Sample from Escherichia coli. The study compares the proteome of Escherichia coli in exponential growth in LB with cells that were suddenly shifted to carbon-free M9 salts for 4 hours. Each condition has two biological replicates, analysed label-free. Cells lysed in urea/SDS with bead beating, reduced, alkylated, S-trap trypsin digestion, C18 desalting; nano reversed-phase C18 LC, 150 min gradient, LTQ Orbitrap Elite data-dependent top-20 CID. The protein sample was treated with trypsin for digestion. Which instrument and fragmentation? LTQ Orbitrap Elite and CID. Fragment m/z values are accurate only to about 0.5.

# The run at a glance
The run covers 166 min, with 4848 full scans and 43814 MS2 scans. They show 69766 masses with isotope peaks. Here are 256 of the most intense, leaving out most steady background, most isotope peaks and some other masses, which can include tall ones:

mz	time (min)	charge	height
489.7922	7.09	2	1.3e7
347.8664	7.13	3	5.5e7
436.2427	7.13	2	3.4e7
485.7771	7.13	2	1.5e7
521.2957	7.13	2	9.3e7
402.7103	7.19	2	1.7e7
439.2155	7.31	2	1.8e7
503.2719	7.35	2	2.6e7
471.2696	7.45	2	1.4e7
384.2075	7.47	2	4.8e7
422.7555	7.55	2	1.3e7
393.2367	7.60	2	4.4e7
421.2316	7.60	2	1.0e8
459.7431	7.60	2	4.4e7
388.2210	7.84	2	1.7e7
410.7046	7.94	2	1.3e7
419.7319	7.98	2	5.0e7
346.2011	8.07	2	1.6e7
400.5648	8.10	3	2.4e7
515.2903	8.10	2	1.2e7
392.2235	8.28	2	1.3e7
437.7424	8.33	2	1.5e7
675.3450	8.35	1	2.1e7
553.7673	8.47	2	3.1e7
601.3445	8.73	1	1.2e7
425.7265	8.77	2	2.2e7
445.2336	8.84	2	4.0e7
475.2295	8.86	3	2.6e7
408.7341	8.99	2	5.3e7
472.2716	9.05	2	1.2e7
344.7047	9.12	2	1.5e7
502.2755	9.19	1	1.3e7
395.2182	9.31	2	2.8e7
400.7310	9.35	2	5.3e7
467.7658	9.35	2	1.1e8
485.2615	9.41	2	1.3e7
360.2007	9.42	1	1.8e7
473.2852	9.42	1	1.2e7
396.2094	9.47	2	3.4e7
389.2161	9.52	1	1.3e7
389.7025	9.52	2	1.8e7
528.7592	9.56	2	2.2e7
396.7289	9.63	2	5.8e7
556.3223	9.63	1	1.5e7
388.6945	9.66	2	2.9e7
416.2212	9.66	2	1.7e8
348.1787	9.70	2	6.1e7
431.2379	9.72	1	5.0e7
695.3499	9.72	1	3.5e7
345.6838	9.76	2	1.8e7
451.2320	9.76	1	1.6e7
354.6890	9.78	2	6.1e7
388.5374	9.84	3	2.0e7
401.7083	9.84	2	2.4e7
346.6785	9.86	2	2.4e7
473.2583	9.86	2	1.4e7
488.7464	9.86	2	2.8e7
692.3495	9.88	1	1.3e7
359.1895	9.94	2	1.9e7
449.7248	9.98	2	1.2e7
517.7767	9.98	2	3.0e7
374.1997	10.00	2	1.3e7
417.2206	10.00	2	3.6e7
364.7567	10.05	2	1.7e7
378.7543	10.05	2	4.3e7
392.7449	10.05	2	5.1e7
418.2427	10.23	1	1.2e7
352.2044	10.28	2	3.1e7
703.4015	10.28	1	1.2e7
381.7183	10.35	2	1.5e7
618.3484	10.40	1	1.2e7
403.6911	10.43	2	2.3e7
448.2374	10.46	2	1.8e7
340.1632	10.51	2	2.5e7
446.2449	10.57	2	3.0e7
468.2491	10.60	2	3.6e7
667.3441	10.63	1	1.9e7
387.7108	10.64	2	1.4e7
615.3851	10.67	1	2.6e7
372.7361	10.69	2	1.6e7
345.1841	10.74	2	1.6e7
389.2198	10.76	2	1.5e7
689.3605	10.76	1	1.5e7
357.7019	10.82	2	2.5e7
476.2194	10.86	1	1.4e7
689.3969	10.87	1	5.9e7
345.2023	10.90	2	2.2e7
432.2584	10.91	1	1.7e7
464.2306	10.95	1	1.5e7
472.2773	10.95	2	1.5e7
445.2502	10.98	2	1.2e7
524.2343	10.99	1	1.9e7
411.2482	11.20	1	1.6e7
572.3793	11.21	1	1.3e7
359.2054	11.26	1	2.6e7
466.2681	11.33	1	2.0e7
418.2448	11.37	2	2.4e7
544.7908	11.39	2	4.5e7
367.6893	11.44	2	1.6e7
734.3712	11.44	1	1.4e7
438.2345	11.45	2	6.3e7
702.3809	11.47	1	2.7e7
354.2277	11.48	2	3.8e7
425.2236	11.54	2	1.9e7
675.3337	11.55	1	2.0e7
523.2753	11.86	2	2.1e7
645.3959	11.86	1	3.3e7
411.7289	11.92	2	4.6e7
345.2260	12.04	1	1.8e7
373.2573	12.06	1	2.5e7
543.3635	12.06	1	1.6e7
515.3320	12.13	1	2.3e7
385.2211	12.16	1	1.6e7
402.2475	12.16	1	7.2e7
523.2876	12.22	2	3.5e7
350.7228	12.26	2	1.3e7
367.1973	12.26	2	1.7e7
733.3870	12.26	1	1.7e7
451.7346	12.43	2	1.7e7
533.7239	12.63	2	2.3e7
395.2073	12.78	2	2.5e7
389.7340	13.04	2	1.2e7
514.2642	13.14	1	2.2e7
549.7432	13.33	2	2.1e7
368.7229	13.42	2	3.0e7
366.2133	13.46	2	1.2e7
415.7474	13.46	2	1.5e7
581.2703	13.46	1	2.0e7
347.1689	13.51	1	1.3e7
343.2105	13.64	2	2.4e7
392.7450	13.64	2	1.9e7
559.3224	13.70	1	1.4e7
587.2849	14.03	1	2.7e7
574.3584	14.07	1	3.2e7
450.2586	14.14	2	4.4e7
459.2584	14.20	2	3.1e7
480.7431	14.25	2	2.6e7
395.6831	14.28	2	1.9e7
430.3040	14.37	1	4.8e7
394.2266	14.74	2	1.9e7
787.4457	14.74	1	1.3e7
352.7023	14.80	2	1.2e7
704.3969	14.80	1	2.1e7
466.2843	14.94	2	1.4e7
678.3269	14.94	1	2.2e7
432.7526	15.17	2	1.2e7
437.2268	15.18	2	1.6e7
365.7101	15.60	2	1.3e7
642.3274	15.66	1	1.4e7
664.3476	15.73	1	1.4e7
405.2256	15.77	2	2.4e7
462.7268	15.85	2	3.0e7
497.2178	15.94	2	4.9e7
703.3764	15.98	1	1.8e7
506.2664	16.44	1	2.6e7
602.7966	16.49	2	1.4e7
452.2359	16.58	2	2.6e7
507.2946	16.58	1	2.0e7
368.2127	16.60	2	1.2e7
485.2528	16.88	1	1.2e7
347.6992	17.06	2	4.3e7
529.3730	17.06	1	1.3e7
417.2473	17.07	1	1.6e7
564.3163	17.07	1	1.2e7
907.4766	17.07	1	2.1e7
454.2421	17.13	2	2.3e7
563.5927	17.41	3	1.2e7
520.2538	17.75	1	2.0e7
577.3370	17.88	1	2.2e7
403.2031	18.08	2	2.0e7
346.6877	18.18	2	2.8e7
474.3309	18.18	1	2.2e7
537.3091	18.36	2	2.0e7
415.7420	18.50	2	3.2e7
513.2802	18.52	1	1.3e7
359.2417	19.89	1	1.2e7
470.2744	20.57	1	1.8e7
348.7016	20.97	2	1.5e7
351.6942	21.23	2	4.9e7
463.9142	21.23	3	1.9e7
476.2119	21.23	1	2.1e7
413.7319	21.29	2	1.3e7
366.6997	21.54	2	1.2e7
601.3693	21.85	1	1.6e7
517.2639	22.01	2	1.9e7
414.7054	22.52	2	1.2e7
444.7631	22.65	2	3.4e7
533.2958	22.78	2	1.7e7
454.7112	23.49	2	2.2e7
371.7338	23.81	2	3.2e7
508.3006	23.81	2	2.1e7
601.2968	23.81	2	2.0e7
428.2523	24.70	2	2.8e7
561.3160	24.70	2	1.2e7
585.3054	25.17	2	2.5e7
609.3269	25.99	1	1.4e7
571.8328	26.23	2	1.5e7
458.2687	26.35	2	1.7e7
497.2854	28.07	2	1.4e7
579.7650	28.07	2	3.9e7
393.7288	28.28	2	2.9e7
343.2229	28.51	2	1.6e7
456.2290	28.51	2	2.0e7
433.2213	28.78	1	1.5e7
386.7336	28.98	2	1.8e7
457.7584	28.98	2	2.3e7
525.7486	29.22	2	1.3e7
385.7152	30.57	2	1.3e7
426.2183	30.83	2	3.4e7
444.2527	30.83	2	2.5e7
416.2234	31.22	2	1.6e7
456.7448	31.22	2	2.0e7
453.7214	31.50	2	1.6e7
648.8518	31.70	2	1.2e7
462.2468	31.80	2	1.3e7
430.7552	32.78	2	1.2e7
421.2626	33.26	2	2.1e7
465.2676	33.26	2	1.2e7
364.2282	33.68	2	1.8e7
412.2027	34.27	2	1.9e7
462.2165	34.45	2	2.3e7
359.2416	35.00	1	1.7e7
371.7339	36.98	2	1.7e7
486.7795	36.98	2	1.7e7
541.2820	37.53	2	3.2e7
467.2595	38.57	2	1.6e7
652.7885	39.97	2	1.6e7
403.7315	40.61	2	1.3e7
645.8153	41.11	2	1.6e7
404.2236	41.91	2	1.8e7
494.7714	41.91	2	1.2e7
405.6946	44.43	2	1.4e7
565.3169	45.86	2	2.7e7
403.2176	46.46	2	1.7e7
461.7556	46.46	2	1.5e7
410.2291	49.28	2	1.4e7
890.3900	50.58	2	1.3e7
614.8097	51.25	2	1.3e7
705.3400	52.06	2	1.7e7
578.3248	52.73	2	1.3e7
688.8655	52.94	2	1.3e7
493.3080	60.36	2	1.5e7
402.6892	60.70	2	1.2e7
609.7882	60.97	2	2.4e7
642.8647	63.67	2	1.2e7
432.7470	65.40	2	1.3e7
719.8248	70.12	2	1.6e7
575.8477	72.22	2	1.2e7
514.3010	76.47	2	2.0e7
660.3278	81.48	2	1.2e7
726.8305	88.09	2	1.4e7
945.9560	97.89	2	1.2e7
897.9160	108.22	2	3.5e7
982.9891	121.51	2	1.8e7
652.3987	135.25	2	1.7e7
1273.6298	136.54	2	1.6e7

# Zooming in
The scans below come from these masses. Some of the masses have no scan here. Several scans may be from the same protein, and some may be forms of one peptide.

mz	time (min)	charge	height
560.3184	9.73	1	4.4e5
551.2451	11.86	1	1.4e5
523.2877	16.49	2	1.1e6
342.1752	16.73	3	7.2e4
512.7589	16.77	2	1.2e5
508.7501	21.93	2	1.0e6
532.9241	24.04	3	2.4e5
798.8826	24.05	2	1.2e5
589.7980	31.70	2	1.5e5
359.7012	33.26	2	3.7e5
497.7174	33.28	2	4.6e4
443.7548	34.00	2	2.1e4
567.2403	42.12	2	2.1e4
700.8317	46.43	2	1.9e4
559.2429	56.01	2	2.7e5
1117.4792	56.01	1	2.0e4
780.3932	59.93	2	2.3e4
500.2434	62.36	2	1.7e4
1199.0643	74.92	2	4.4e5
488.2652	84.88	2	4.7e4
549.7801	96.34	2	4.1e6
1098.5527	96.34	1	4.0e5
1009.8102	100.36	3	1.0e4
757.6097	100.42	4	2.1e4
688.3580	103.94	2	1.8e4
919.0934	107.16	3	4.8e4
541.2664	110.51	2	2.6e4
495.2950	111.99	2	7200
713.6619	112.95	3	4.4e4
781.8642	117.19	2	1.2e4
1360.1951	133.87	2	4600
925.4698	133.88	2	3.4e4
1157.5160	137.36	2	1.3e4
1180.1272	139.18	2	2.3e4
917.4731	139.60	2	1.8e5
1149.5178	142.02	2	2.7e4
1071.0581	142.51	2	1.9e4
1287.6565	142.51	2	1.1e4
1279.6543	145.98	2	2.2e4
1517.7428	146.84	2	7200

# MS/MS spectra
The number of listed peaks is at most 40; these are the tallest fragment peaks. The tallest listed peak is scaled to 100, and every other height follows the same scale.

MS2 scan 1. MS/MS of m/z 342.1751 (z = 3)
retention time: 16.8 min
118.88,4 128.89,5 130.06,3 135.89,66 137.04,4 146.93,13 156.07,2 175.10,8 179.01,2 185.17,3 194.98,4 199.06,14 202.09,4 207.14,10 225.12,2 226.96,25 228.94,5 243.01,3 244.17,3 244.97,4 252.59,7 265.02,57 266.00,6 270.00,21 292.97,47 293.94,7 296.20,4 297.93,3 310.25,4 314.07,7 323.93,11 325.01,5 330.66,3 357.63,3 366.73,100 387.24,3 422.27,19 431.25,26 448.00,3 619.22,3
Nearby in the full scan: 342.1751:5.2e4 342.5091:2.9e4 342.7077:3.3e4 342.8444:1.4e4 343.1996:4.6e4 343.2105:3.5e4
Assignments: y1 +R (175.10); y5 (619.22); y5^2+ (310.25); y5^3+ (207.14); y6^2+ +I (366.73); y7^2+ +E (431.25); b2 +YE (292.97); y7-H2O^2+ (422.27); a2 (265.02); Y immonium (135.89)
Candidate sequences:
#1 YEIDNSKR - almost certain
From: DNA polymerase III subunit epsilon (dnaQ, P03007)

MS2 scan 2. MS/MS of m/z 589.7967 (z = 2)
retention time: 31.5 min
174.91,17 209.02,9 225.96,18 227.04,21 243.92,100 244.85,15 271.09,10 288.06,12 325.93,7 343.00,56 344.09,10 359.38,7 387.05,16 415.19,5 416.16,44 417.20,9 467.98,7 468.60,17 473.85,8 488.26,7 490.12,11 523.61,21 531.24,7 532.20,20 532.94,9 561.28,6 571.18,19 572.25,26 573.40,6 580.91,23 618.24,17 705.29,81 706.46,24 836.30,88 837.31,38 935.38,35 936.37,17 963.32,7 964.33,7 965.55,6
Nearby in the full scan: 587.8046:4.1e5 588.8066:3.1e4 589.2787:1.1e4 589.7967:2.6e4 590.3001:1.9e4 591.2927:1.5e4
Assignments: y1 +R (174.91); y2 +L (288.06); y3 +K (416.16); y4 +D (531.24); y5 +S (618.24); y6 +S (705.29); y7 +M (836.30); y8 +V (935.38); y8^2+ (468.60); y9^2+ +Q (532.20); b2 +DQ (243.92); b3 +V (343.00); b5 +MS (561.28); y2-NH3 (271.09); b2-H2O (225.96); b2-NH3 (227.04); b3-NH3 (325.93); p-H2O^2+ (580.91); y3 isotope (417.20); y6 isotope (706.46); y7 isotope (837.31); y8 isotope (936.37)
Candidate sequences:
#1 DQVMSSDKLR - almost certain
From: UDP-N-acetylglucosamine 2-epimerase (wecB, P27828)

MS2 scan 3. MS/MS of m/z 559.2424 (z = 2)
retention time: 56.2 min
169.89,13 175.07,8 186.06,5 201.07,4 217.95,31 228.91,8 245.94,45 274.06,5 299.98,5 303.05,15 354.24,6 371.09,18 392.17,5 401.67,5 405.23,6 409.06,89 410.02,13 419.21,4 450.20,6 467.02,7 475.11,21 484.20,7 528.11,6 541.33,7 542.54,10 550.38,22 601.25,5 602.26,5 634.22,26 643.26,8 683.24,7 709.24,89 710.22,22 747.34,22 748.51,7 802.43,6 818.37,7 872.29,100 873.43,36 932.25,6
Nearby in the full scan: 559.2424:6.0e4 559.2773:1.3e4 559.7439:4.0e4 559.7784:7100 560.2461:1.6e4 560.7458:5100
Assignments: y1 +R (175.07); y3 +GA (303.05); y5 +GD (475.11); y7 +FS (709.24); y8 +Y (872.29); b3 +NMY (409.06); b5 +FS (643.26); b3-NH3 (392.17); b6-NH3 (683.24); a2 (217.95); a4 (528.11); b2 or y2 (245.94); p-H2O^2+ (550.38); b3 isotope (410.02); y7 isotope (710.22); y8 isotope (873.43)
Candidate sequences:
#1 NMYFSGDGAR - almost certain
From: Acetyl-coenzyme A synthetase (acs, P27550)

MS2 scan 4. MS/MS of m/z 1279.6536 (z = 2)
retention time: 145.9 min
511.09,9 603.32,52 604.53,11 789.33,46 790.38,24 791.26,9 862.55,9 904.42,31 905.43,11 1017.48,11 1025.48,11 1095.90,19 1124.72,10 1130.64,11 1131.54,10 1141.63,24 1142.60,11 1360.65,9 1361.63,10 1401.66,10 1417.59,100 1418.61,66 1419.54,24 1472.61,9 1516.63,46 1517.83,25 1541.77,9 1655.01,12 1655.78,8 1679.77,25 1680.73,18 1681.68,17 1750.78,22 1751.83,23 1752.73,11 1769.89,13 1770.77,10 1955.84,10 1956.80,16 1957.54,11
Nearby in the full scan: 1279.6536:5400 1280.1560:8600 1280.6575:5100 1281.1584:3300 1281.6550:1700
Assignments: y5 (603.32); y6 +W (789.33); y7 +D (904.42); y8 +I (1017.48); y9 +L (1130.64); y11 +DD (1360.65); y12 +G (1417.59); y13 +V (1516.63); y14 +Y (1679.77); y15 +A (1750.78); b11 (1141.63); b15 (1541.77); b17 +ID (1769.89); b18 +W (1955.84); b9-NH3 (862.55); b10-NH3 (1025.48); y7 isotope (905.43); y9 isotope (1131.54); b11 isotope (1142.60); y11 isotope (1361.63); y12 isotope (1418.61); y13 isotope (1517.83); y14 isotope (1680.73); b17 isotope (1770.77)
Candidate sequences:
#1 LAIAPENVAYVGDDLIDWPVMEK - almost certain
From: 3-deoxy-D-manno-octulosonate 8-phosphate phosphatase KdsC (kdsC, P0ABZ5)

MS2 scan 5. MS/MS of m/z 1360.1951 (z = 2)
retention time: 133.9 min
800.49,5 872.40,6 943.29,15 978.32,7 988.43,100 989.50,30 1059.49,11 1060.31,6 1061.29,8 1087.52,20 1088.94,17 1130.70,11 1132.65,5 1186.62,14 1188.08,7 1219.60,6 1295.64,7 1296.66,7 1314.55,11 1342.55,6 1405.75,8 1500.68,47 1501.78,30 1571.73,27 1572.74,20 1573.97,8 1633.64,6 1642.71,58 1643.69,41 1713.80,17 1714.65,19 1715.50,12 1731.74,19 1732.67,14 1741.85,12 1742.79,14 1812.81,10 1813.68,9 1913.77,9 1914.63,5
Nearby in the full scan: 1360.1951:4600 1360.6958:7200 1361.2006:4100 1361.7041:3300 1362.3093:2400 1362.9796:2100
Assignments: y10 (988.43); y11 +V (1087.52); y12 +V (1186.62); y13 +Q (1314.55); y15 +GE (1500.68); y16 +A (1571.73); y17 +A (1642.71); y18 +V (1741.85); y19 +A (1812.81); y20 +T (1913.77); b9 (978.32); b12 +VAA (1219.60); b17 (1731.74); y13-H2O (1296.66); b10-H2O (1059.49); b17-H2O (1713.80); y10 isotope (989.50); y15 isotope (1501.78); y16 isotope (1572.74); y17 isotope (1643.69); b17-H2O isotope (1714.65); b17 isotope (1732.67); y18 isotope (1742.79); y19 isotope (1813.68); y20 isotope (1914.63)
Candidate sequences:
#1 QYQEGSLTAVAAGEQVVPASELAAAMK - highly likely
From: Transposase InsC for insertion element IS2A (insC1, P0CF40)

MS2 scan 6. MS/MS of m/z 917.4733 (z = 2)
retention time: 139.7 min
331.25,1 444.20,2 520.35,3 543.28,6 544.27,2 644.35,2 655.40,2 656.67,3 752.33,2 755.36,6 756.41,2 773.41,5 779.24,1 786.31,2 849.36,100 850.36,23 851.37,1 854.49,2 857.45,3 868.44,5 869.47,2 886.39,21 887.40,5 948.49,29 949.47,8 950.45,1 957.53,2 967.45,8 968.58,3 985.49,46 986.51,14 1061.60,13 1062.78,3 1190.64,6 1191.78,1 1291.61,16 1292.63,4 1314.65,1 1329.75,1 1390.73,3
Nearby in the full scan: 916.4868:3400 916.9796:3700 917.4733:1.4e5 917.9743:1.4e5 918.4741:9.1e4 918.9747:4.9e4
Assignments: y4 (520.35); y6 +TM (752.33); y7 +P (849.36); y8 +V (948.49); y9 +L (1061.60); y10 +E (1190.64); y11 +T (1291.61); y12 +V (1390.73); b4 (444.20); b5 +V (543.28); b6 +T (644.35); b7 +E (773.41); b8 +L (886.39); b9 +V (985.49); b12 +PTM (1314.65); b7-H2O (755.36); b8-H2O (868.44); b9-H2O (967.45); b5 isotope (544.27); y7 isotope (850.36); b8 isotope (887.40); y8 isotope (949.47); b9 isotope (986.51); y9 isotope (1062.78); y10 isotope (1191.78); y11 isotope (1292.63)
Candidate sequences:
#1 MAQLVTELVPTMDMVR - almost certain
From: Glutamate-1-semialdehyde 2,1-aminomutase (hemL, P23893)

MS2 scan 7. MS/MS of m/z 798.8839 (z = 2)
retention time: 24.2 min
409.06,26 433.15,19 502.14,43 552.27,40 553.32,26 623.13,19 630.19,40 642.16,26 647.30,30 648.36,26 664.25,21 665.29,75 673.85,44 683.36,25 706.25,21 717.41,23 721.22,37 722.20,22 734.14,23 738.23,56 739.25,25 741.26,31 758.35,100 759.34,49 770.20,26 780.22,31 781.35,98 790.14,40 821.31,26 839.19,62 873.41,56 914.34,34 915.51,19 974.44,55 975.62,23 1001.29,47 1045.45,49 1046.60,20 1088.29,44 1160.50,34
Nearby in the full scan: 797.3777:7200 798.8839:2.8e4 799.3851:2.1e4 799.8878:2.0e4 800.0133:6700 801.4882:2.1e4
Assignments: y4 (502.14); y5 +K (630.19); y6 +Q (758.35); y7 +D (873.41); y8 +T (974.44); y9 +A (1045.45); y10 +D (1160.50); y12^2+ +GE (673.85); y13^2+ +S (717.41); b6 (623.13); b8 +TD (839.19); b7-H2O (706.25); a4 (409.06); p-H2O^2+ (790.14); y6 isotope (759.34); y8 isotope (975.62); y9 isotope (1046.60)
Candidate sequences:
#1 YSGEDATDQKNLQK - almost certain
From: dITP/XTP pyrophosphatase (rdgB, P52061)

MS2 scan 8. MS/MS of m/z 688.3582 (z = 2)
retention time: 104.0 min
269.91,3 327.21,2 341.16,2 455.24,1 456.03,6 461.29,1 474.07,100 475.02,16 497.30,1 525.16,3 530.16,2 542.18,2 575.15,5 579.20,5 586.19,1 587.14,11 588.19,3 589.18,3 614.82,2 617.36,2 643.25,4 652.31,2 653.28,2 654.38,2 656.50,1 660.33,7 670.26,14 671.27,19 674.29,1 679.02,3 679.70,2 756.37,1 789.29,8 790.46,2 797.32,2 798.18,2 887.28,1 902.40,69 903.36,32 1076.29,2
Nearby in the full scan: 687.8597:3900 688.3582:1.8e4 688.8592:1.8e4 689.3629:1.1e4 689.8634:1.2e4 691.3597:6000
Assignments: y5 (474.07); y6 +L (587.14); b5 (579.20); b7 +PL (789.29); b8 +L (902.40); b12^2+ (614.82); y5-H2O (456.03); y5 isotope (475.02); y6 isotope (588.19); b7 isotope (790.46); b8 isotope (903.36)
Candidate sequences:
#1 WIAHAPLLPGDGE - almost certain
From: Transposase InsC for insertion element IS2A (insC1, P0CF40)

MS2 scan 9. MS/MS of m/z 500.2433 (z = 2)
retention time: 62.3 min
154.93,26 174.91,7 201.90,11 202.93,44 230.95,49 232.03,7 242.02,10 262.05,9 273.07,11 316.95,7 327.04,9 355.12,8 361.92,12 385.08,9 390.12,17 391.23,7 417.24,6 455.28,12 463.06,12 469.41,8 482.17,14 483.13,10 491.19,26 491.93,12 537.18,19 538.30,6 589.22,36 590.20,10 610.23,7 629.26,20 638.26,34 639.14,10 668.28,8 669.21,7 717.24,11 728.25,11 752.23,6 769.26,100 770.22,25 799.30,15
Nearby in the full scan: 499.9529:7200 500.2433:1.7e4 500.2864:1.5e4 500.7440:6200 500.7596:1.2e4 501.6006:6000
Assignments: y1 +R (174.91); y2 +S (262.05); y3 +Q (390.12); y4 +F (537.18); y5 +T (638.26); y6 +M (769.26); y6^2+ (385.08); b2 +VM (230.95); b3 +M (361.92); b4 +T (463.06); b5 +F (610.23); y6-NH3 (752.23); a2 (202.93); p-H2O^2+ (491.19); y4 isotope (538.30); y5 isotope (639.14); y6 isotope (770.22)
Candidate sequences:
#1 VMMTFQSR - almost certain
From: Ferrochelatase (hemH, Q8XD39)

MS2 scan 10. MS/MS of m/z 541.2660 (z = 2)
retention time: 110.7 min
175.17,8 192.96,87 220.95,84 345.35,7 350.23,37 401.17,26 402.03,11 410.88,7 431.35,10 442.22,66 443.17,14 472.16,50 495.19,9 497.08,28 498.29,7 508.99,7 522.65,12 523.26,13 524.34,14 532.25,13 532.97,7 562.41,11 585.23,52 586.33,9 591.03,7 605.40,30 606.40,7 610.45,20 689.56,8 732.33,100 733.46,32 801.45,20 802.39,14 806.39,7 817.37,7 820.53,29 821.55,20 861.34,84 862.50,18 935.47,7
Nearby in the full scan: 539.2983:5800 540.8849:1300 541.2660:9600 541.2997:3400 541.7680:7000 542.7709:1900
Assignments: y4 (472.16); y5 +I (585.23); y6 +F (732.33); y7 +E (861.34); y7^2+ (431.35); b2 +GY (220.95); b3 +E (350.23); b4 +F (497.08); b8 (935.47); a2 (192.96); p-H2O^2+ (532.25); y5 isotope (586.33); y6 isotope (733.46); y7 isotope (862.50)
Candidate sequences:
#1 GYEFIN(-17.03)DIK - more likely than not
From: Elongation factor G (fusA, P0A6N0), if the peptide is right

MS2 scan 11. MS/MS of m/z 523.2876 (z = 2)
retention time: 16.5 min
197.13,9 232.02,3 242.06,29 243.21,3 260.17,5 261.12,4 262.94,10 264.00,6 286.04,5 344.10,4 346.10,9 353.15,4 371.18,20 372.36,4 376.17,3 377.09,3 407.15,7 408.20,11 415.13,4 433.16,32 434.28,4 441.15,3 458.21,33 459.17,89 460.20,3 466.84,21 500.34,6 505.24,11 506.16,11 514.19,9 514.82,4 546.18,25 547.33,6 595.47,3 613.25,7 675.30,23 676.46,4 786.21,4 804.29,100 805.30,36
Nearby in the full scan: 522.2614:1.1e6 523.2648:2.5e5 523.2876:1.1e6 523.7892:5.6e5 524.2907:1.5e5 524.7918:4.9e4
Assignments: y2 +GR (232.02); y3 +N (346.10); y4 +S (433.16); y5 +L (546.18); y6 +E (675.30); y7 +E (804.29); y8^2+ +K (466.84); b2 +IK (242.06); b3 +E (371.18); b4 +E (500.34); b5 +L (613.25); y4-H2O (415.13); y7-H2O (786.21); b3-H2O (353.15); p-H2O^2+ (514.19); b3 isotope (372.36); y4 isotope (434.28); y5 isotope (547.33); y6 isotope (676.46); y7 isotope (805.30)
Candidate sequences:
#1 IKEELSNGR - almost certain
From: Protein translocase subunit SecD (secD, P0AG91)

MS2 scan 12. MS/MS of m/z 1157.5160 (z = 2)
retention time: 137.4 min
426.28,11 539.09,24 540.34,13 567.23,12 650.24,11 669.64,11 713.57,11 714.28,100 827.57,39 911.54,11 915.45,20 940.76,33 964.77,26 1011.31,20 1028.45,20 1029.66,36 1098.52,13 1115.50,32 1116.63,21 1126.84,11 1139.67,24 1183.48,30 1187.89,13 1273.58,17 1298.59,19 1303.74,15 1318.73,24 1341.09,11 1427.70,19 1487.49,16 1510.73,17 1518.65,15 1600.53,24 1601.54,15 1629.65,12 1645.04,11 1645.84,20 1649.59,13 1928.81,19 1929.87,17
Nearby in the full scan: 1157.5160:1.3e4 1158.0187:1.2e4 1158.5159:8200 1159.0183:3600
Assignments: y4 (567.23); y5 +F (714.28); y6 +I (827.57); y7 +L (940.76); y8 +A (1011.31); y10 +GD (1183.48); y11 +D (1298.59); y11^2+ (650.24); y12 +E (1427.70); y14 +AM(+15.99) (1645.84); y17 +PDA (1928.81); y17^2+ (964.77); b15 (1487.49); b16 +I (1600.53); b16 isotope (1601.54); y17 isotope (1929.87)
Candidate sequences:
#1 AEGQPDAAM(+15.99)EDGDALIFMNFR - almost certain
From: 2,3-bisphosphoglycerate-independent phosphoglycerate mutase (gpmI, Q8XDE9)

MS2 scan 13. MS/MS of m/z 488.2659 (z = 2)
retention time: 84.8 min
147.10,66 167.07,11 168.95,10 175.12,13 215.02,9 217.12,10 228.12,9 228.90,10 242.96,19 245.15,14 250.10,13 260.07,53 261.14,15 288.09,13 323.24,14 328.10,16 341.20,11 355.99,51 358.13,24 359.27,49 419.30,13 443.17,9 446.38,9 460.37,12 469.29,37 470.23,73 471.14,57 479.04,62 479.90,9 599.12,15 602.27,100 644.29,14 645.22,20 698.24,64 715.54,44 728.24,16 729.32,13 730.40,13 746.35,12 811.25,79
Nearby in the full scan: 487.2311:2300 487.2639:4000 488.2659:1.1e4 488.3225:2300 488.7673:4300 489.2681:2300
Assignments: y1 +K (147.10); y2 +L (260.07); y3 +V (359.27); y5 +DQ (602.27); y6 +L (715.54); y6^2+ (358.13); y3-H2O (341.20); b2-H2O (242.96); b5-H2O (599.12); p-H2O^2+ (479.04)
Candidate sequences:
#1 EMLDQVLK - almost certain
From: UDP-N-acetylglucosamine 2-epimerase (wecB, P27828)

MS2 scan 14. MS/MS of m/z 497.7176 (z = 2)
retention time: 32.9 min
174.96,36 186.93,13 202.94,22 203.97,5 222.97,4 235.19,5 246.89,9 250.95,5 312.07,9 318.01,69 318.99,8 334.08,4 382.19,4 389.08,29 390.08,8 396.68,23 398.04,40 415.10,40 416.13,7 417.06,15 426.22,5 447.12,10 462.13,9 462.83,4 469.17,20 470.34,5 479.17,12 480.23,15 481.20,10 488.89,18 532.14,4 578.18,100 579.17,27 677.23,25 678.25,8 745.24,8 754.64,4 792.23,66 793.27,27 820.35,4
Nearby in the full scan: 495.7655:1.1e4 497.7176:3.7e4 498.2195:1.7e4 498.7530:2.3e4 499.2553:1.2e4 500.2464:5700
Assignments: y2 +HR (312.07); y3 +C (415.10); y4 +Y (578.18); y5 +V (677.23); y6 +D (792.23); y6^2+ (396.68); y7^2+ +M (462.13); b2 +AM (202.94); b3 +D (318.01); b4 +V (417.06); b7 +YCH (820.35); y3-NH3 (398.04); a4 (389.08); a2 or y1 (174.96); p-H2O^2+ (488.89); y3 isotope (416.13); y4 isotope (579.17); y5 isotope (678.25); y6 isotope (793.27)
Candidate sequences:
#1 AMDVYCHR - almost certain
From: Acetate kinase (ackA, P0A6A5)

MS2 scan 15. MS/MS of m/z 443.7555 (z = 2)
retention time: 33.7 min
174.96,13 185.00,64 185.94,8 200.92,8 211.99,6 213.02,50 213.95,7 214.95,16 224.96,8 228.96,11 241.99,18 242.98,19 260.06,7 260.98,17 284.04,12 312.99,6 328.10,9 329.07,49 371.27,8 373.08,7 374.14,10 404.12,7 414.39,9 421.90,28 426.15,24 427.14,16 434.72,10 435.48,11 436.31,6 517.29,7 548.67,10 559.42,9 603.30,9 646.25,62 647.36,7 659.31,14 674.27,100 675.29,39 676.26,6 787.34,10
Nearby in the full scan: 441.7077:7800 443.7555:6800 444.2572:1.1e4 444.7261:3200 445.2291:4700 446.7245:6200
Assignments: y3 +GGK (260.98); y4 +I (374.14); y7 +DNA (674.27); y8 +L (787.34); b2 +VL (213.02); b3 +D (328.10); y3-H2O (242.98); a2 (185.00); p-H2O^2+ (434.72); y7 isotope (675.29)
Candidate sequences:
#1 VLDNAIGGK - more likely than not
From: Iron(3+)-hydroxamate-binding protein FhuD (fhuD, P07822), if the peptide is right

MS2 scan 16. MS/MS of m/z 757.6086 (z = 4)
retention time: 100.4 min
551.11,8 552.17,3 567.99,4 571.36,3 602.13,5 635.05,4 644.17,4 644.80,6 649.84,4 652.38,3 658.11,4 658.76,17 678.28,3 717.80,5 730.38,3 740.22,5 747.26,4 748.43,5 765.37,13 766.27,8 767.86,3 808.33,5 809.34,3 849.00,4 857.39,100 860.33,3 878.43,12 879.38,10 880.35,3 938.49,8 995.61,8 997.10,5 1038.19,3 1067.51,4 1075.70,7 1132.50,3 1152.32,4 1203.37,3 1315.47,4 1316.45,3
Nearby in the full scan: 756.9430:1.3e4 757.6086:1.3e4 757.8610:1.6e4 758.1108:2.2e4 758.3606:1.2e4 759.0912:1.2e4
Assignments: y16^2+ (808.33); y17^2+ +P (857.39); y18^2+ +Y (938.49); y19^2+ +N (995.61); b5 (551.11); b6 +T (652.38); b7 +I (765.37); b8 +I (878.43); b10 +C(+57.02)N (1152.32); b11 +Y (1315.47); b11^2+ (658.76); b8-H2O (860.33); b5 isotope (552.17); b7 isotope (766.27); b11 isotope (1316.45)
Candidate sequences:
#1 SGKYDTIIC(+57.02)NYPNGDMVGHTGVMEAAVK - highly likely
From: 2,3-bisphosphoglycerate-independent phosphoglycerate mutase (gpmI, Q8XDE9)

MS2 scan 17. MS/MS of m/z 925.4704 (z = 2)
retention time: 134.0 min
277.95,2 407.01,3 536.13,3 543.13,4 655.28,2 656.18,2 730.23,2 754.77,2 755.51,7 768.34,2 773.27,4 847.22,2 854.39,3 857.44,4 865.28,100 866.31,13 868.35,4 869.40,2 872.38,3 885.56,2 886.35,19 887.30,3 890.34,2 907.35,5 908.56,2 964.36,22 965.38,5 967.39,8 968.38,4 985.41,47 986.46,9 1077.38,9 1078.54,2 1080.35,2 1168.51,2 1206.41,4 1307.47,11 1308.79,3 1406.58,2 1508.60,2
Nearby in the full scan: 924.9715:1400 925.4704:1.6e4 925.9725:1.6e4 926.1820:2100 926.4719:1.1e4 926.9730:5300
Relative to scan 6, this peptide measures about 15.99 Da heavier. Shared peaks include that scan's b5, b7, b8 and b9. Shifted by that mass: scan 6's y4 to 536.13, y7 to 865.28, y8 to 964.36, y9 to 1077.38, y10 to 1206.41.
Assignments: y4 (536.13); y7 +PTM (865.28); y8 +V (964.36); y9 +L (1077.38); y10 +E (1206.41); y11 +T (1307.47); y12 +V (1406.58); b5 (543.13); b7 +TE (773.27); b8 +L (886.35); b9 +V (985.41); y7-H2O (847.22); b8-H2O (868.35); b9-H2O (967.39); y7 isotope (866.31); b8 isotope (887.30); y8 isotope (965.38); b9 isotope (986.46); y9 isotope (1078.54)
Candidate sequences:
#1 MAQLVTELVPTMDM(+15.99)VR - more likely than not
#2 MAQLVTELVPTM(+15.99)DMVR - less likely
The fragments leave the site open.
From: Glutamate-1-semialdehyde 2,1-aminomutase (hemL, P23893)

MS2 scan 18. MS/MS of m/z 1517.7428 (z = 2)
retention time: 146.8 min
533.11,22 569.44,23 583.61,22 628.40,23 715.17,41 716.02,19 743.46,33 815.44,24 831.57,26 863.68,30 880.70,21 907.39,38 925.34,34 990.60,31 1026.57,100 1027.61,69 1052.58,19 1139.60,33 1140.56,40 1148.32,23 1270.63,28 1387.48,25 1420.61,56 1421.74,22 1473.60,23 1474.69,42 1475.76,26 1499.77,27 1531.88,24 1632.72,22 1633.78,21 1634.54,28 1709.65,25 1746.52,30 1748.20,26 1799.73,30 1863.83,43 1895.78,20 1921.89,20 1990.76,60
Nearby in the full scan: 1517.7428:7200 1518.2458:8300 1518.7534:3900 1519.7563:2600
Assignments: y7 (715.17); y9 +PL (925.34); y10 +T (1026.57); y11 +I (1139.60); y12 +M (1270.63); y14 +GF (1474.69); y15 +G (1531.88); y16 +T (1632.72); y19 +QTE (1990.76); b16 (1895.78); y9-H2O (907.39); b15-H2O (1746.52); y7 isotope (716.02); y10 isotope (1027.61); y14 isotope (1475.76); y16 isotope (1633.78)
Candidate sequences:
#1 C(+57.02)PVVDTWWQTETGGFMITPLPGATELK - highly likely
From: Acetyl-coenzyme A synthetase (acs, P27550)

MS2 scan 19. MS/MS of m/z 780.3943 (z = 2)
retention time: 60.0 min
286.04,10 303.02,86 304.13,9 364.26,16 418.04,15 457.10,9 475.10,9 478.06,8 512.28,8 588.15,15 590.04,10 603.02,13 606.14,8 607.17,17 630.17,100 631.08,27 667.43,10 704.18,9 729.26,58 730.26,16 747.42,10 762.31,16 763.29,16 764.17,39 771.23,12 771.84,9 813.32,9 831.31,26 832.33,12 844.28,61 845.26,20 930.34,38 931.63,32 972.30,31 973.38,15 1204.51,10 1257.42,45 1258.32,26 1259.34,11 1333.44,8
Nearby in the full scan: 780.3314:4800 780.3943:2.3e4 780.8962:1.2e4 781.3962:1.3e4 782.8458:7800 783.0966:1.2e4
Assignments: y2 +QR (303.02); y3 +D (418.04); y5 +PD (630.17); y6 +V (729.26); y7 +D (844.28); y8 +K (972.30); y10 +TM (1204.51); y11 +E (1333.44); y11^2+ (667.43); b4 (457.10); b5 +M (588.15); b7 +KD (831.31); b8 +V (930.34); b11 +PDD (1257.42); y2-NH3 (286.04); b7-H2O (813.32); p-H2O^2+ (771.23); y5 isotope (631.08); y6 isotope (730.26); b7 isotope (832.33); y7 isotope (845.26); y8 isotope (973.38); b11 isotope (1258.32)
Candidate sequences:
#1 LLETMKDVPDDQR - almost certain
From: dITP/XTP pyrophosphatase (rdgB, P52061)

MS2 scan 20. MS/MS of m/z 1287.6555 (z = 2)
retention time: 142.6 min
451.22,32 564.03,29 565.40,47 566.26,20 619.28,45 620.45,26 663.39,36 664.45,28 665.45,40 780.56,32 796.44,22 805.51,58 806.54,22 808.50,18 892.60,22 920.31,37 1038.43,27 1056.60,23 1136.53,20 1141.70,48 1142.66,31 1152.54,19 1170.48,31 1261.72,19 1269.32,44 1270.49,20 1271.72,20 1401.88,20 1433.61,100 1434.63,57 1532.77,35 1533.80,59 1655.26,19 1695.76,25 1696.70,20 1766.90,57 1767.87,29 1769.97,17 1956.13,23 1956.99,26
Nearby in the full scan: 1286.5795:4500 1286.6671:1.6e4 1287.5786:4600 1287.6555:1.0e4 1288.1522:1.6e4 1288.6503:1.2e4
Against scan 4, the neutral mass is about 16.00 Da heavier. Recurring here: scan 4's b11, b17 and b18. Moved by the same mass: that scan's y5 to 619.28, y6 to 805.51, y7 to 920.31, y12 to 1433.61, y13 to 1532.77.
Assignments: y5 (619.28); y6 +W (805.51); y7 +D (920.31); y10 +DLI (1261.72); y12 +GD (1433.61); y13 +V (1532.77); y14 +Y (1695.76); y15 +A (1766.90); b8 (808.50); b11 +AYV (1141.70); b17 (1769.97); b18 +W (1956.13); a8 (780.56); y6 isotope (806.54); b11 isotope (1142.66); y12 isotope (1434.63); y14 isotope (1696.70); y15 isotope (1767.87); b18 isotope (1956.99)
Candidate sequences:
#1 LAIAPENVAYVGDDLIDWPVM(+15.99)EK - highly likely
From: 3-deoxy-D-manno-octulosonate 8-phosphate phosphatase KdsC (kdsC, P0ABZ5)

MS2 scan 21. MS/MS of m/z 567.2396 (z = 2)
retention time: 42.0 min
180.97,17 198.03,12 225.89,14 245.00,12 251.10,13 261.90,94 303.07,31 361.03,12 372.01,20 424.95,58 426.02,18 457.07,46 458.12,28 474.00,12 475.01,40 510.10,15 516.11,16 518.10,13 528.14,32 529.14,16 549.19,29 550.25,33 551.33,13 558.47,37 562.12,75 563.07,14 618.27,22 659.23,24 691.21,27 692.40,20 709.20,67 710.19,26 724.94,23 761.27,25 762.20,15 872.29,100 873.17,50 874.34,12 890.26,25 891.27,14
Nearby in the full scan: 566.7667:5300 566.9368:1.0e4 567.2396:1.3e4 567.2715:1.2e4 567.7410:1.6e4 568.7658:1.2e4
Against scan 3, this peptide measures about 15.99 Da heavier. The peaks in common include scan 3's y3, y5, y7 and y8. Moved by the same mass: that scan's b3 to 424.95, b5 to 659.23.
Assignments: y3 +GAR (303.07); y5 +GD (475.01); y6 +S (562.12); y7 +F (709.20); y8 +Y (872.29); y9^2+ +M(+15.99) (510.10); b2 +NM(+15.99) (261.90); b3 +Y (424.95); b5 +FS (659.23); y7-H2O (691.21); b2-NH3 (245.00); p-H2O^2+ (558.47); b3 isotope (426.02); y6 isotope (563.07); y7 isotope (710.19); y8 isotope (873.17)
Candidate sequences:
#1 NM(+15.99)YFSGDGAR - almost certain
From: Acetyl-coenzyme A synthetase (acs, P27550)

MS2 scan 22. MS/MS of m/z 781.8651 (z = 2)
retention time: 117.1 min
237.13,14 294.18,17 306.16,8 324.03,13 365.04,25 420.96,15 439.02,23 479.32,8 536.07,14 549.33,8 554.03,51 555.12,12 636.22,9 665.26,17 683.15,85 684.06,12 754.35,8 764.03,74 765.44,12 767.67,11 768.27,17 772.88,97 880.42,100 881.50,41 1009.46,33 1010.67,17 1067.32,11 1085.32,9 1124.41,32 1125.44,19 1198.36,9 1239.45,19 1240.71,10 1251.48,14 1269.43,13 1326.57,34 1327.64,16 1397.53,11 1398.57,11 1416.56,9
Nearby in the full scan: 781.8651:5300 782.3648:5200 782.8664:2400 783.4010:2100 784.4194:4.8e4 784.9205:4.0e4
Assignments: y2 +FK (294.18); y3 +A (365.04); y5 +AL (549.33); y6 +S (636.22); y8 +PF (880.42); y9 +E (1009.46); y10 +D (1124.41); y11 +D (1239.45); y12 +S (1326.57); y13 +A (1397.53); b2 +(+27.99)-HA (237.13); b3 +S (324.03); b4 +D (439.02); b5 +D (554.03); b6 +E (683.15); b10 (1085.32); b11 +L (1198.36); b12 +A (1269.43); b13 +F (1416.56); b3-H2O (306.16); b4-H2O (420.96); b5-H2O (536.07); b6-H2O (665.26); b10-H2O (1067.32); b12-H2O (1251.48); p-H2O^2+ (772.88); b5 isotope (555.12); b6 isotope (684.06); y8 isotope (881.50); y10 isotope (1125.44); y12 isotope (1327.64); y13 isotope (1398.57)
Candidate sequences:
#1 (+27.99)-HASDDEPFSALAFK - highly likely
From: Elongation factor G (fusA, P0A6N0)

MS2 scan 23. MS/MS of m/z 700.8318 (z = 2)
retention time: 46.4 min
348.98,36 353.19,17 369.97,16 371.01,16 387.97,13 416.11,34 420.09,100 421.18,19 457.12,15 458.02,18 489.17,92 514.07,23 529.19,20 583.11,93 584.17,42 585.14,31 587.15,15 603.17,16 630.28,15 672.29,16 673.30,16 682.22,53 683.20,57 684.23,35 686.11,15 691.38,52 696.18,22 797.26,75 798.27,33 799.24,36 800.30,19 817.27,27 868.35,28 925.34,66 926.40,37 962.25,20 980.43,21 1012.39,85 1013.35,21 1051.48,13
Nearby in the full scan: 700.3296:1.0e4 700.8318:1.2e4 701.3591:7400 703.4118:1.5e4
Assignments: no ion series assigned
Candidate sequences: not identified

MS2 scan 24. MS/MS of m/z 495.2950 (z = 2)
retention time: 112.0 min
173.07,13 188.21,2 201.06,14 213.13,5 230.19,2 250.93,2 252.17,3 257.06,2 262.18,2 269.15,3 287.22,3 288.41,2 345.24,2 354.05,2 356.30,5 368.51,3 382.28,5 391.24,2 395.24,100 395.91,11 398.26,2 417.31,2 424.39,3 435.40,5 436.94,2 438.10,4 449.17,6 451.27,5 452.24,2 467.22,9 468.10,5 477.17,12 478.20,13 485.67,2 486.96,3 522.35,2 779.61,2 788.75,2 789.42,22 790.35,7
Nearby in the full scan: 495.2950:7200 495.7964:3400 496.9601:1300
Assignments: y3 +FIR (435.40); y4 +S (522.35); y7 +PGI (789.42); y7^2+ (395.24); b2 +SI (201.06); y3-H2O (417.31); a2 (173.07); y7 isotope (790.35)
Candidate sequences:
#1 SIPGISFIR - almost certain
From: Ferrochelatase (hemH, Q8XD39)

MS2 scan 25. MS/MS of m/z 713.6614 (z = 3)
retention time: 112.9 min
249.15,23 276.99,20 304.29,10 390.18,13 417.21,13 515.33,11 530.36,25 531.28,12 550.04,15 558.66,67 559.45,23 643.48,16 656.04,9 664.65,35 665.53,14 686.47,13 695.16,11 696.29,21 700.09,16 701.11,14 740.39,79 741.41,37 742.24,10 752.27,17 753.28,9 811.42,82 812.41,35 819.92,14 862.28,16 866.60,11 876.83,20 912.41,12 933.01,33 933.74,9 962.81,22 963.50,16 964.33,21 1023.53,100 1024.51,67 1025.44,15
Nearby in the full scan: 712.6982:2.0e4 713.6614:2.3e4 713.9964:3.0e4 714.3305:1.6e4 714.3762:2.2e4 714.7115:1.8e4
Assignments: no ion series assigned
Candidate sequences: unidentified

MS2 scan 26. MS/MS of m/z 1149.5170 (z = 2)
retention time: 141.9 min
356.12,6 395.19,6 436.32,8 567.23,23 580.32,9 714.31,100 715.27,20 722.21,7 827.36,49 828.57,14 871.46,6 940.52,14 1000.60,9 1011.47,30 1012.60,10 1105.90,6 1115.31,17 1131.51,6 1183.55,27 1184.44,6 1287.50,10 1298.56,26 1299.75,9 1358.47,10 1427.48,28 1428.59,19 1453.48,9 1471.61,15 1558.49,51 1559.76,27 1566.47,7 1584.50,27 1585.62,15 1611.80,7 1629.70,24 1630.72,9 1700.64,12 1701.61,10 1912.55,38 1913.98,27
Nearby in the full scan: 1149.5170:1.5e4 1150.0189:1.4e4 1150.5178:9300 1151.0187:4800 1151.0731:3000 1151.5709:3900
Against scan 12, the neutral mass is about 16.00 Da lighter. Shared peaks include that scan's y4, y5, y6, y7, y8, y10, y11 and y12. Moved by the same mass: that scan's b15 to 1471.61, b16 to 1584.50, y14 to 1629.70, y17 to 1912.55.
Assignments: y3 +NFR (436.32); y4 +M (567.23); y5 +F (714.31); y6 +I (827.36); y7 +L (940.52); y8 +A (1011.47); y10 +GD (1183.55); y11 +D (1298.56); y12 +E (1427.48); y13 +M (1558.49); y14 +A (1629.70); y15 +A (1700.64); y17 +PD (1912.55); b9 (871.46); b11 +ED (1115.31); b13 +GD (1287.50); b14 +A (1358.47); b15 +L (1471.61); b16 +I (1584.50); y14-H2O (1611.80); b6-H2O (580.32); b8-H2O (722.21); b15-H2O (1453.48); b16-H2O (1566.47); y5 isotope (715.27); y8 isotope (1012.60); y10 isotope (1184.44); y11 isotope (1299.75); y12 isotope (1428.59); b16 isotope (1585.62); y14 isotope (1630.72); y15 isotope (1701.61)
Candidate sequences:
#1 AEGQPDAAMEDGDALIFMNFR - almost certain
From: 2,3-bisphosphoglycerate-independent phosphoglycerate mutase (gpmI, Q8XDE9)

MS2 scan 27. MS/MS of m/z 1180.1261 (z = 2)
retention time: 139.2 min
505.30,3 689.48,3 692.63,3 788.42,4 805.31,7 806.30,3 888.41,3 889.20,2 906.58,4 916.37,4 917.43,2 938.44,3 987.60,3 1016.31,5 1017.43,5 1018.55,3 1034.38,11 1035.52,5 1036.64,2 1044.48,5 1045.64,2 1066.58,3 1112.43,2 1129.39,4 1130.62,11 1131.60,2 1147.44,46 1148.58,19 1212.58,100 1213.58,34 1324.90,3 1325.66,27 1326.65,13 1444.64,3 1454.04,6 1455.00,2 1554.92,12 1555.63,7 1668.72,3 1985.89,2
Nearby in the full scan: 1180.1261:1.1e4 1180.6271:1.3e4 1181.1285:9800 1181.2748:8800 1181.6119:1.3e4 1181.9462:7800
Assignments: y4 (505.30); y6 +AL (689.48); y8 +NL (916.37); y9 +A (987.60); y10 +G (1044.48); y12 +PA (1212.58); y13 +L (1325.66); y15 +TQ (1554.92); b7 (805.31); b9 +TQ (1034.38); b10 +L (1147.44); b19 (1985.89); b8-H2O (888.41); b9-H2O (1016.31); b9-NH3 (1017.43); b10-H2O (1129.39); b10-NH3 (1130.62); b7 isotope (806.30); y8 isotope (917.43); b9-NH3 isotope (1018.55); b9 isotope (1035.52); y10 isotope (1045.64); b10-NH3 isotope (1131.60); b10 isotope (1148.58); y12 isotope (1213.58); y13 isotope (1326.65)
Candidate sequences:
#1 ANVDEYITQLPAGANLALMVQK - almost certain
From: D-alanyl-D-alanine carboxypeptidase DacB (dacB, P24228)

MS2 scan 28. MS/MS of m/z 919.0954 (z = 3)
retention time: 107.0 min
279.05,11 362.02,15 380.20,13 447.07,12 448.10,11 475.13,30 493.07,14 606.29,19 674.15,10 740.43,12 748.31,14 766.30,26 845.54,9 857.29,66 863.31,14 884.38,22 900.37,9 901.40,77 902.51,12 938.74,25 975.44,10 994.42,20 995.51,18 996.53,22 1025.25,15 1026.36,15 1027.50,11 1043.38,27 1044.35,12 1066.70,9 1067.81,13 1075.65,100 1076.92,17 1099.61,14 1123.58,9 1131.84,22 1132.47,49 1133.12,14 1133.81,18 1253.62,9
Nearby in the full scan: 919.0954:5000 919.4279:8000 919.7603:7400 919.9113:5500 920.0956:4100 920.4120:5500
Compared with scan 16, the neutral mass is about 272.14 Da lighter. Shared peaks include scan 16's y18^2+. Moved by the same mass: scan 16's b5 to 279.05 (b2 here), b6 to 380.20 (b3 here), b7 to 493.07 (b4 here), b8 to 606.29 (b5 here), b11 to 1043.38 (b8 here).
Assignments: y11 (1099.61); y18^2+ (938.74); y20^2+ +C(+57.02)N (1075.65); y21^2+ +I (1132.47); b2 +YD (279.05); b3 +T (380.20); b4 +I (493.07); b5 +I (606.29); b6 +C(+57.02) (766.30); b8 +NY (1043.38); b3-H2O (362.02); b4-H2O (475.13); b6-H2O (748.31); b7-NH3 (863.31); b15^2+ or y17^2+ (857.29); b8 isotope (1044.35)
Candidate sequences:
#1 YDTIIC(+57.02)NYPNGDMVGHTGVMEAAVK - highly likely
From: 2,3-bisphosphoglycerate-independent phosphoglycerate mutase (gpmI, Q8XDE9)

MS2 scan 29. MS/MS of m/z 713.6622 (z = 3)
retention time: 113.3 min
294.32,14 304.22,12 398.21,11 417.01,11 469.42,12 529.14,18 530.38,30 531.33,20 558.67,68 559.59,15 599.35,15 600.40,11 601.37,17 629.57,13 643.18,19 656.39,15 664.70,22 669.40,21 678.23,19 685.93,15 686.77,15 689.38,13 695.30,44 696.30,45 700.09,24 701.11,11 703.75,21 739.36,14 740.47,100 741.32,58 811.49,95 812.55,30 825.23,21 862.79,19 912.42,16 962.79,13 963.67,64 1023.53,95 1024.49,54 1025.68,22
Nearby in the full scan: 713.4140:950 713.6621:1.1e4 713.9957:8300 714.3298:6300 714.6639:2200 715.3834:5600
Assignments: y2 +ER (304.22); y4 +IL (530.38); y5 +I (643.18); y6 +P (740.47); y7 +A (811.49); y16^2+ (912.42); y17^2+ +T (962.79); b12^2+ (664.70); b4 or y3 (417.01); y6 isotope (741.32); y7 isotope (812.55)
Candidate sequences:
#1 DVTTGDTLC(+57.02)DPDAPIILER with a calcium ion in place of two protons (+37.947 Da); the site is not settled - highly likely
From: Elongation factor G (fusA, P0A6N0)

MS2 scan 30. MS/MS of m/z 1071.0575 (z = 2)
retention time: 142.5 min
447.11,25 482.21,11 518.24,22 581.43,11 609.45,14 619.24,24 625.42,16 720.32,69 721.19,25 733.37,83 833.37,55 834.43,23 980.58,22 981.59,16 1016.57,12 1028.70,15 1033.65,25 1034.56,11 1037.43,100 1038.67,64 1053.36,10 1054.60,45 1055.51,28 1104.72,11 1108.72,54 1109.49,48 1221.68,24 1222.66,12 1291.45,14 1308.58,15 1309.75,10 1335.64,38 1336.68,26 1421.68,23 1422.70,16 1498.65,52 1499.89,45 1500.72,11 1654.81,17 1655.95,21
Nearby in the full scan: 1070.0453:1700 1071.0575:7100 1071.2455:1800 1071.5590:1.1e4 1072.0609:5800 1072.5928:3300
Assignments: y4 (447.11); y5 +A (518.24); y6 +T (619.24); y7 +T (720.32); y8 +I (833.37); y9 +F (980.58); y10 +G (1037.43); y11 +A (1108.72); y12 +L (1221.68); y13 +N (1335.64); y14 +Y (1498.65); y16 +GV (1654.81); b13 (1308.58); b14 +I (1421.68); b7-H2O (625.42); y7 isotope (721.19); y8 isotope (834.43); y9 isotope (981.59); y12 isotope (1222.66); b13 isotope (1309.75); y13 isotope (1336.68); b14 isotope (1422.70)
Candidate sequences:
#1 TGSLQGVYNLAGFITTASGQR - almost certain
From: D-alanyl-D-alanine carboxypeptidase DacB (dacB, P24228)

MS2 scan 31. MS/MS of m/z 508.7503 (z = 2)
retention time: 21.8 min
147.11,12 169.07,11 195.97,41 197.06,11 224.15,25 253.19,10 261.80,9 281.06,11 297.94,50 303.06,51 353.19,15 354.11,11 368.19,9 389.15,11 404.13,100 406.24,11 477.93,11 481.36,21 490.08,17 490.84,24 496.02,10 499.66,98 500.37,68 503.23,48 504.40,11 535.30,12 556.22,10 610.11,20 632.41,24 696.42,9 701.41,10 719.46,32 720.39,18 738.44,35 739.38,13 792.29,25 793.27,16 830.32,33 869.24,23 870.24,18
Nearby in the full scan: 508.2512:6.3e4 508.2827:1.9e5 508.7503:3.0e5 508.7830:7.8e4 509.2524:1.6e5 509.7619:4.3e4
Assignments: y1 +K (147.11); y3 +GV (303.06); y4 +T (404.13); y5 +V (503.23); y6 +E (632.41); y7 +S (719.46); b2 +GQ(-17.03) (169.07); b3 +E (297.94); b3-NH3 (281.06); b4-NH3 (368.19); b5-H2O (496.02); p-H2O^2+ (499.66); y5 isotope (504.40); y7 isotope (720.39)
Candidate sequences:
#1 GQ(-17.03)ESEVTGVK - more likely than not
From: Elongation factor G (fusA, P0A6N0), if the peptide is right

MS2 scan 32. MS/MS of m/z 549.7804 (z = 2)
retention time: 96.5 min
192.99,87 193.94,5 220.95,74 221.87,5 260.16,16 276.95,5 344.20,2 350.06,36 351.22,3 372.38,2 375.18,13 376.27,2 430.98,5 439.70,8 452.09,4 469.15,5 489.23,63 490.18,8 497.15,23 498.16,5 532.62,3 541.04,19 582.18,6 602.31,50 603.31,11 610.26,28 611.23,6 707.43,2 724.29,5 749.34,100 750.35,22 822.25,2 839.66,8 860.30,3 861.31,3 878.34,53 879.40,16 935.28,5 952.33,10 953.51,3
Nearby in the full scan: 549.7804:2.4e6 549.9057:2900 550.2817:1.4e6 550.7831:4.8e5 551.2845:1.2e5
Assignments: y2 +IK (260.16); y3 +D (375.18); y4 +N (489.23); y5 +I (602.31); y6 +F (749.34); y7 +E (878.34); y7^2+ (439.70); b2 +GY (220.95); b3 +E (350.06); b4 +F (497.15); b5 +I (610.26); b6 +N (724.29); b8 +DI (952.33); y7-NH3 (861.31); b7-NH3 (822.25); b8-NH3 (935.28); a2 (192.99); a4 (469.15); a5 (582.18); p-H2O^2+ (541.04); b3 isotope (351.22); y3 isotope (376.27); y4 isotope (490.18); b4 isotope (498.16); y5 isotope (603.31); b5 isotope (611.23); y6 isotope (750.35); y7 isotope (879.40); b8 isotope (953.51)
Candidate sequences:
#1 GYEFINDIK - almost certain
From: Elongation factor G (fusA, P0A6N0)

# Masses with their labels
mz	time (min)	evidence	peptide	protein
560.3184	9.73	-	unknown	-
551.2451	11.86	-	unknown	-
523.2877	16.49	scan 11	IKEELSNGR	secD
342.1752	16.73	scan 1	YEIDNSKR	dnaQ
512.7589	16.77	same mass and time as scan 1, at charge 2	YEIDNSKR	dnaQ
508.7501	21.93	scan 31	GQ(-17.03)ESEVTGVK (uncertain)	fusA, if the peptide is right
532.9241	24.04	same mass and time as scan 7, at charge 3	YSGEDATDQKNLQK	rdgB
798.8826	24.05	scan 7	YSGEDATDQKNLQK	rdgB
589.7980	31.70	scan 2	DQVMSSDKLR	wecB
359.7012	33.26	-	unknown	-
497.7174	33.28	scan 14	AMDVYCHR	ackA
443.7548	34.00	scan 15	VLDNAIGGK (uncertain)	fhuD, if the peptide is right
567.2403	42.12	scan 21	NM(+15.99)YFSGDGAR	acs
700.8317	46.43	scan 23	unknown	-
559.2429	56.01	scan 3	NMYFSGDGAR	acs
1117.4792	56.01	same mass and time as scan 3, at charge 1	NMYFSGDGAR	acs
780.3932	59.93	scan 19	LLETMKDVPDDQR	rdgB
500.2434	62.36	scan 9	VMMTFQSR	hemH
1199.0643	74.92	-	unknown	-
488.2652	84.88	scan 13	EMLDQVLK	wecB
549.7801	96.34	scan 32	GYEFINDIK	fusA
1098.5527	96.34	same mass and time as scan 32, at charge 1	GYEFINDIK	fusA
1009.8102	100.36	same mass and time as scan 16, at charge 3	SGKYDTIIC(+57.02)NYPNGDMVGHTGVMEAAVK	gpmI
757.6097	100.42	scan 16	SGKYDTIIC(+57.02)NYPNGDMVGHTGVMEAAVK	gpmI
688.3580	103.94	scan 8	WIAHAPLLPGDGE	insC1
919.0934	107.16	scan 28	YDTIIC(+57.02)NYPNGDMVGHTGVMEAAVK	gpmI
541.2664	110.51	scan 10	GYEFIN(-17.03)DIK (uncertain)	fusA, if the peptide is right
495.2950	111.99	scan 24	SIPGISFIR	hemH
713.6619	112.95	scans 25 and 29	DVTTGDTLC(+57.02)DPDAPIILER, carrying a calcium ion in place of two protons (+37.947 Da) at an undetermined site	fusA
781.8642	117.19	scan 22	(+27.99)-HASDDEPFSALAFK	fusA
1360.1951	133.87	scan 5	QYQEGSLTAVAAGEQVVPASELAAAMK	insC1
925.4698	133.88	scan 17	MAQLVTELVPTMDM(+15.99)VR (site uncertain)	hemL
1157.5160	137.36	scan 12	AEGQPDAAM(+15.99)EDGDALIFMNFR	gpmI
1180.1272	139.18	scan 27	ANVDEYITQLPAGANLALMVQK	dacB
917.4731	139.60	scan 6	MAQLVTELVPTMDMVR	hemL
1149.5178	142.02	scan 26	AEGQPDAAMEDGDALIFMNFR	gpmI
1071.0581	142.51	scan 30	TGSLQGVYNLAGFITTASGQR	dacB
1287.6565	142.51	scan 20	LAIAPENVAYVGDDLIDWPVM(+15.99)EK	kdsC
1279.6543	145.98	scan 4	LAIAPENVAYVGDDLIDWPVMEK	kdsC
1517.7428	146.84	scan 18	C(+57.02)PVVDTWWQTETGGFMITPLPGATELK	acs

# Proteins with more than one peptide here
- Scans 2 and 13: 2 peptides of UDP-N-acetylglucosamine 2-epimerase (wecB, P27828). These scans cover residues 41-48 and 182-191 of its 376 residues.
- Scans 3, 18 and 21: 2 peptides of Acetyl-coenzyme A synthetase (acs, P27550). These scans cover residues 407-433 and 494-503 of its 652 residues.
- Scans 5 and 8: 2 peptides of Transposase InsC for insertion element IS2A (insC1, P0CF40). These scans cover residues 52-78 and 109-121 of its 121 residues.
- Scans 7 and 19: 2 peptides of dITP/XTP pyrophosphatase (rdgB, P52061). These scans cover residues 88-114 of its 197 residues.
- Scans 9 and 24: 2 peptides of Ferrochelatase (hemH, Q8XD39). These scans cover residues 152-160 and 229-236 of its 320 residues.
- Scans 12, 16, 26 and 28: 3 peptides of 2,3-bisphosphoglycerate-independent phosphoglycerate mutase (gpmI, Q8XDE9). These scans cover residues 243-263 and 389-416 of its 514 residues.
- Scans 22, 29 and 32: 3 peptides of Elongation factor G (fusA, P0A6N0). These scans cover residues 310-323, 390-408 and 533-541 of its 704 residues. Scans 10 and 31 may belong here too.
- Scans 27 and 30: 2 peptides of D-alanyl-D-alanine carboxypeptidase DacB (dacB, P24228). These scans cover residues 21-42 and 418-438 of its 477 residues.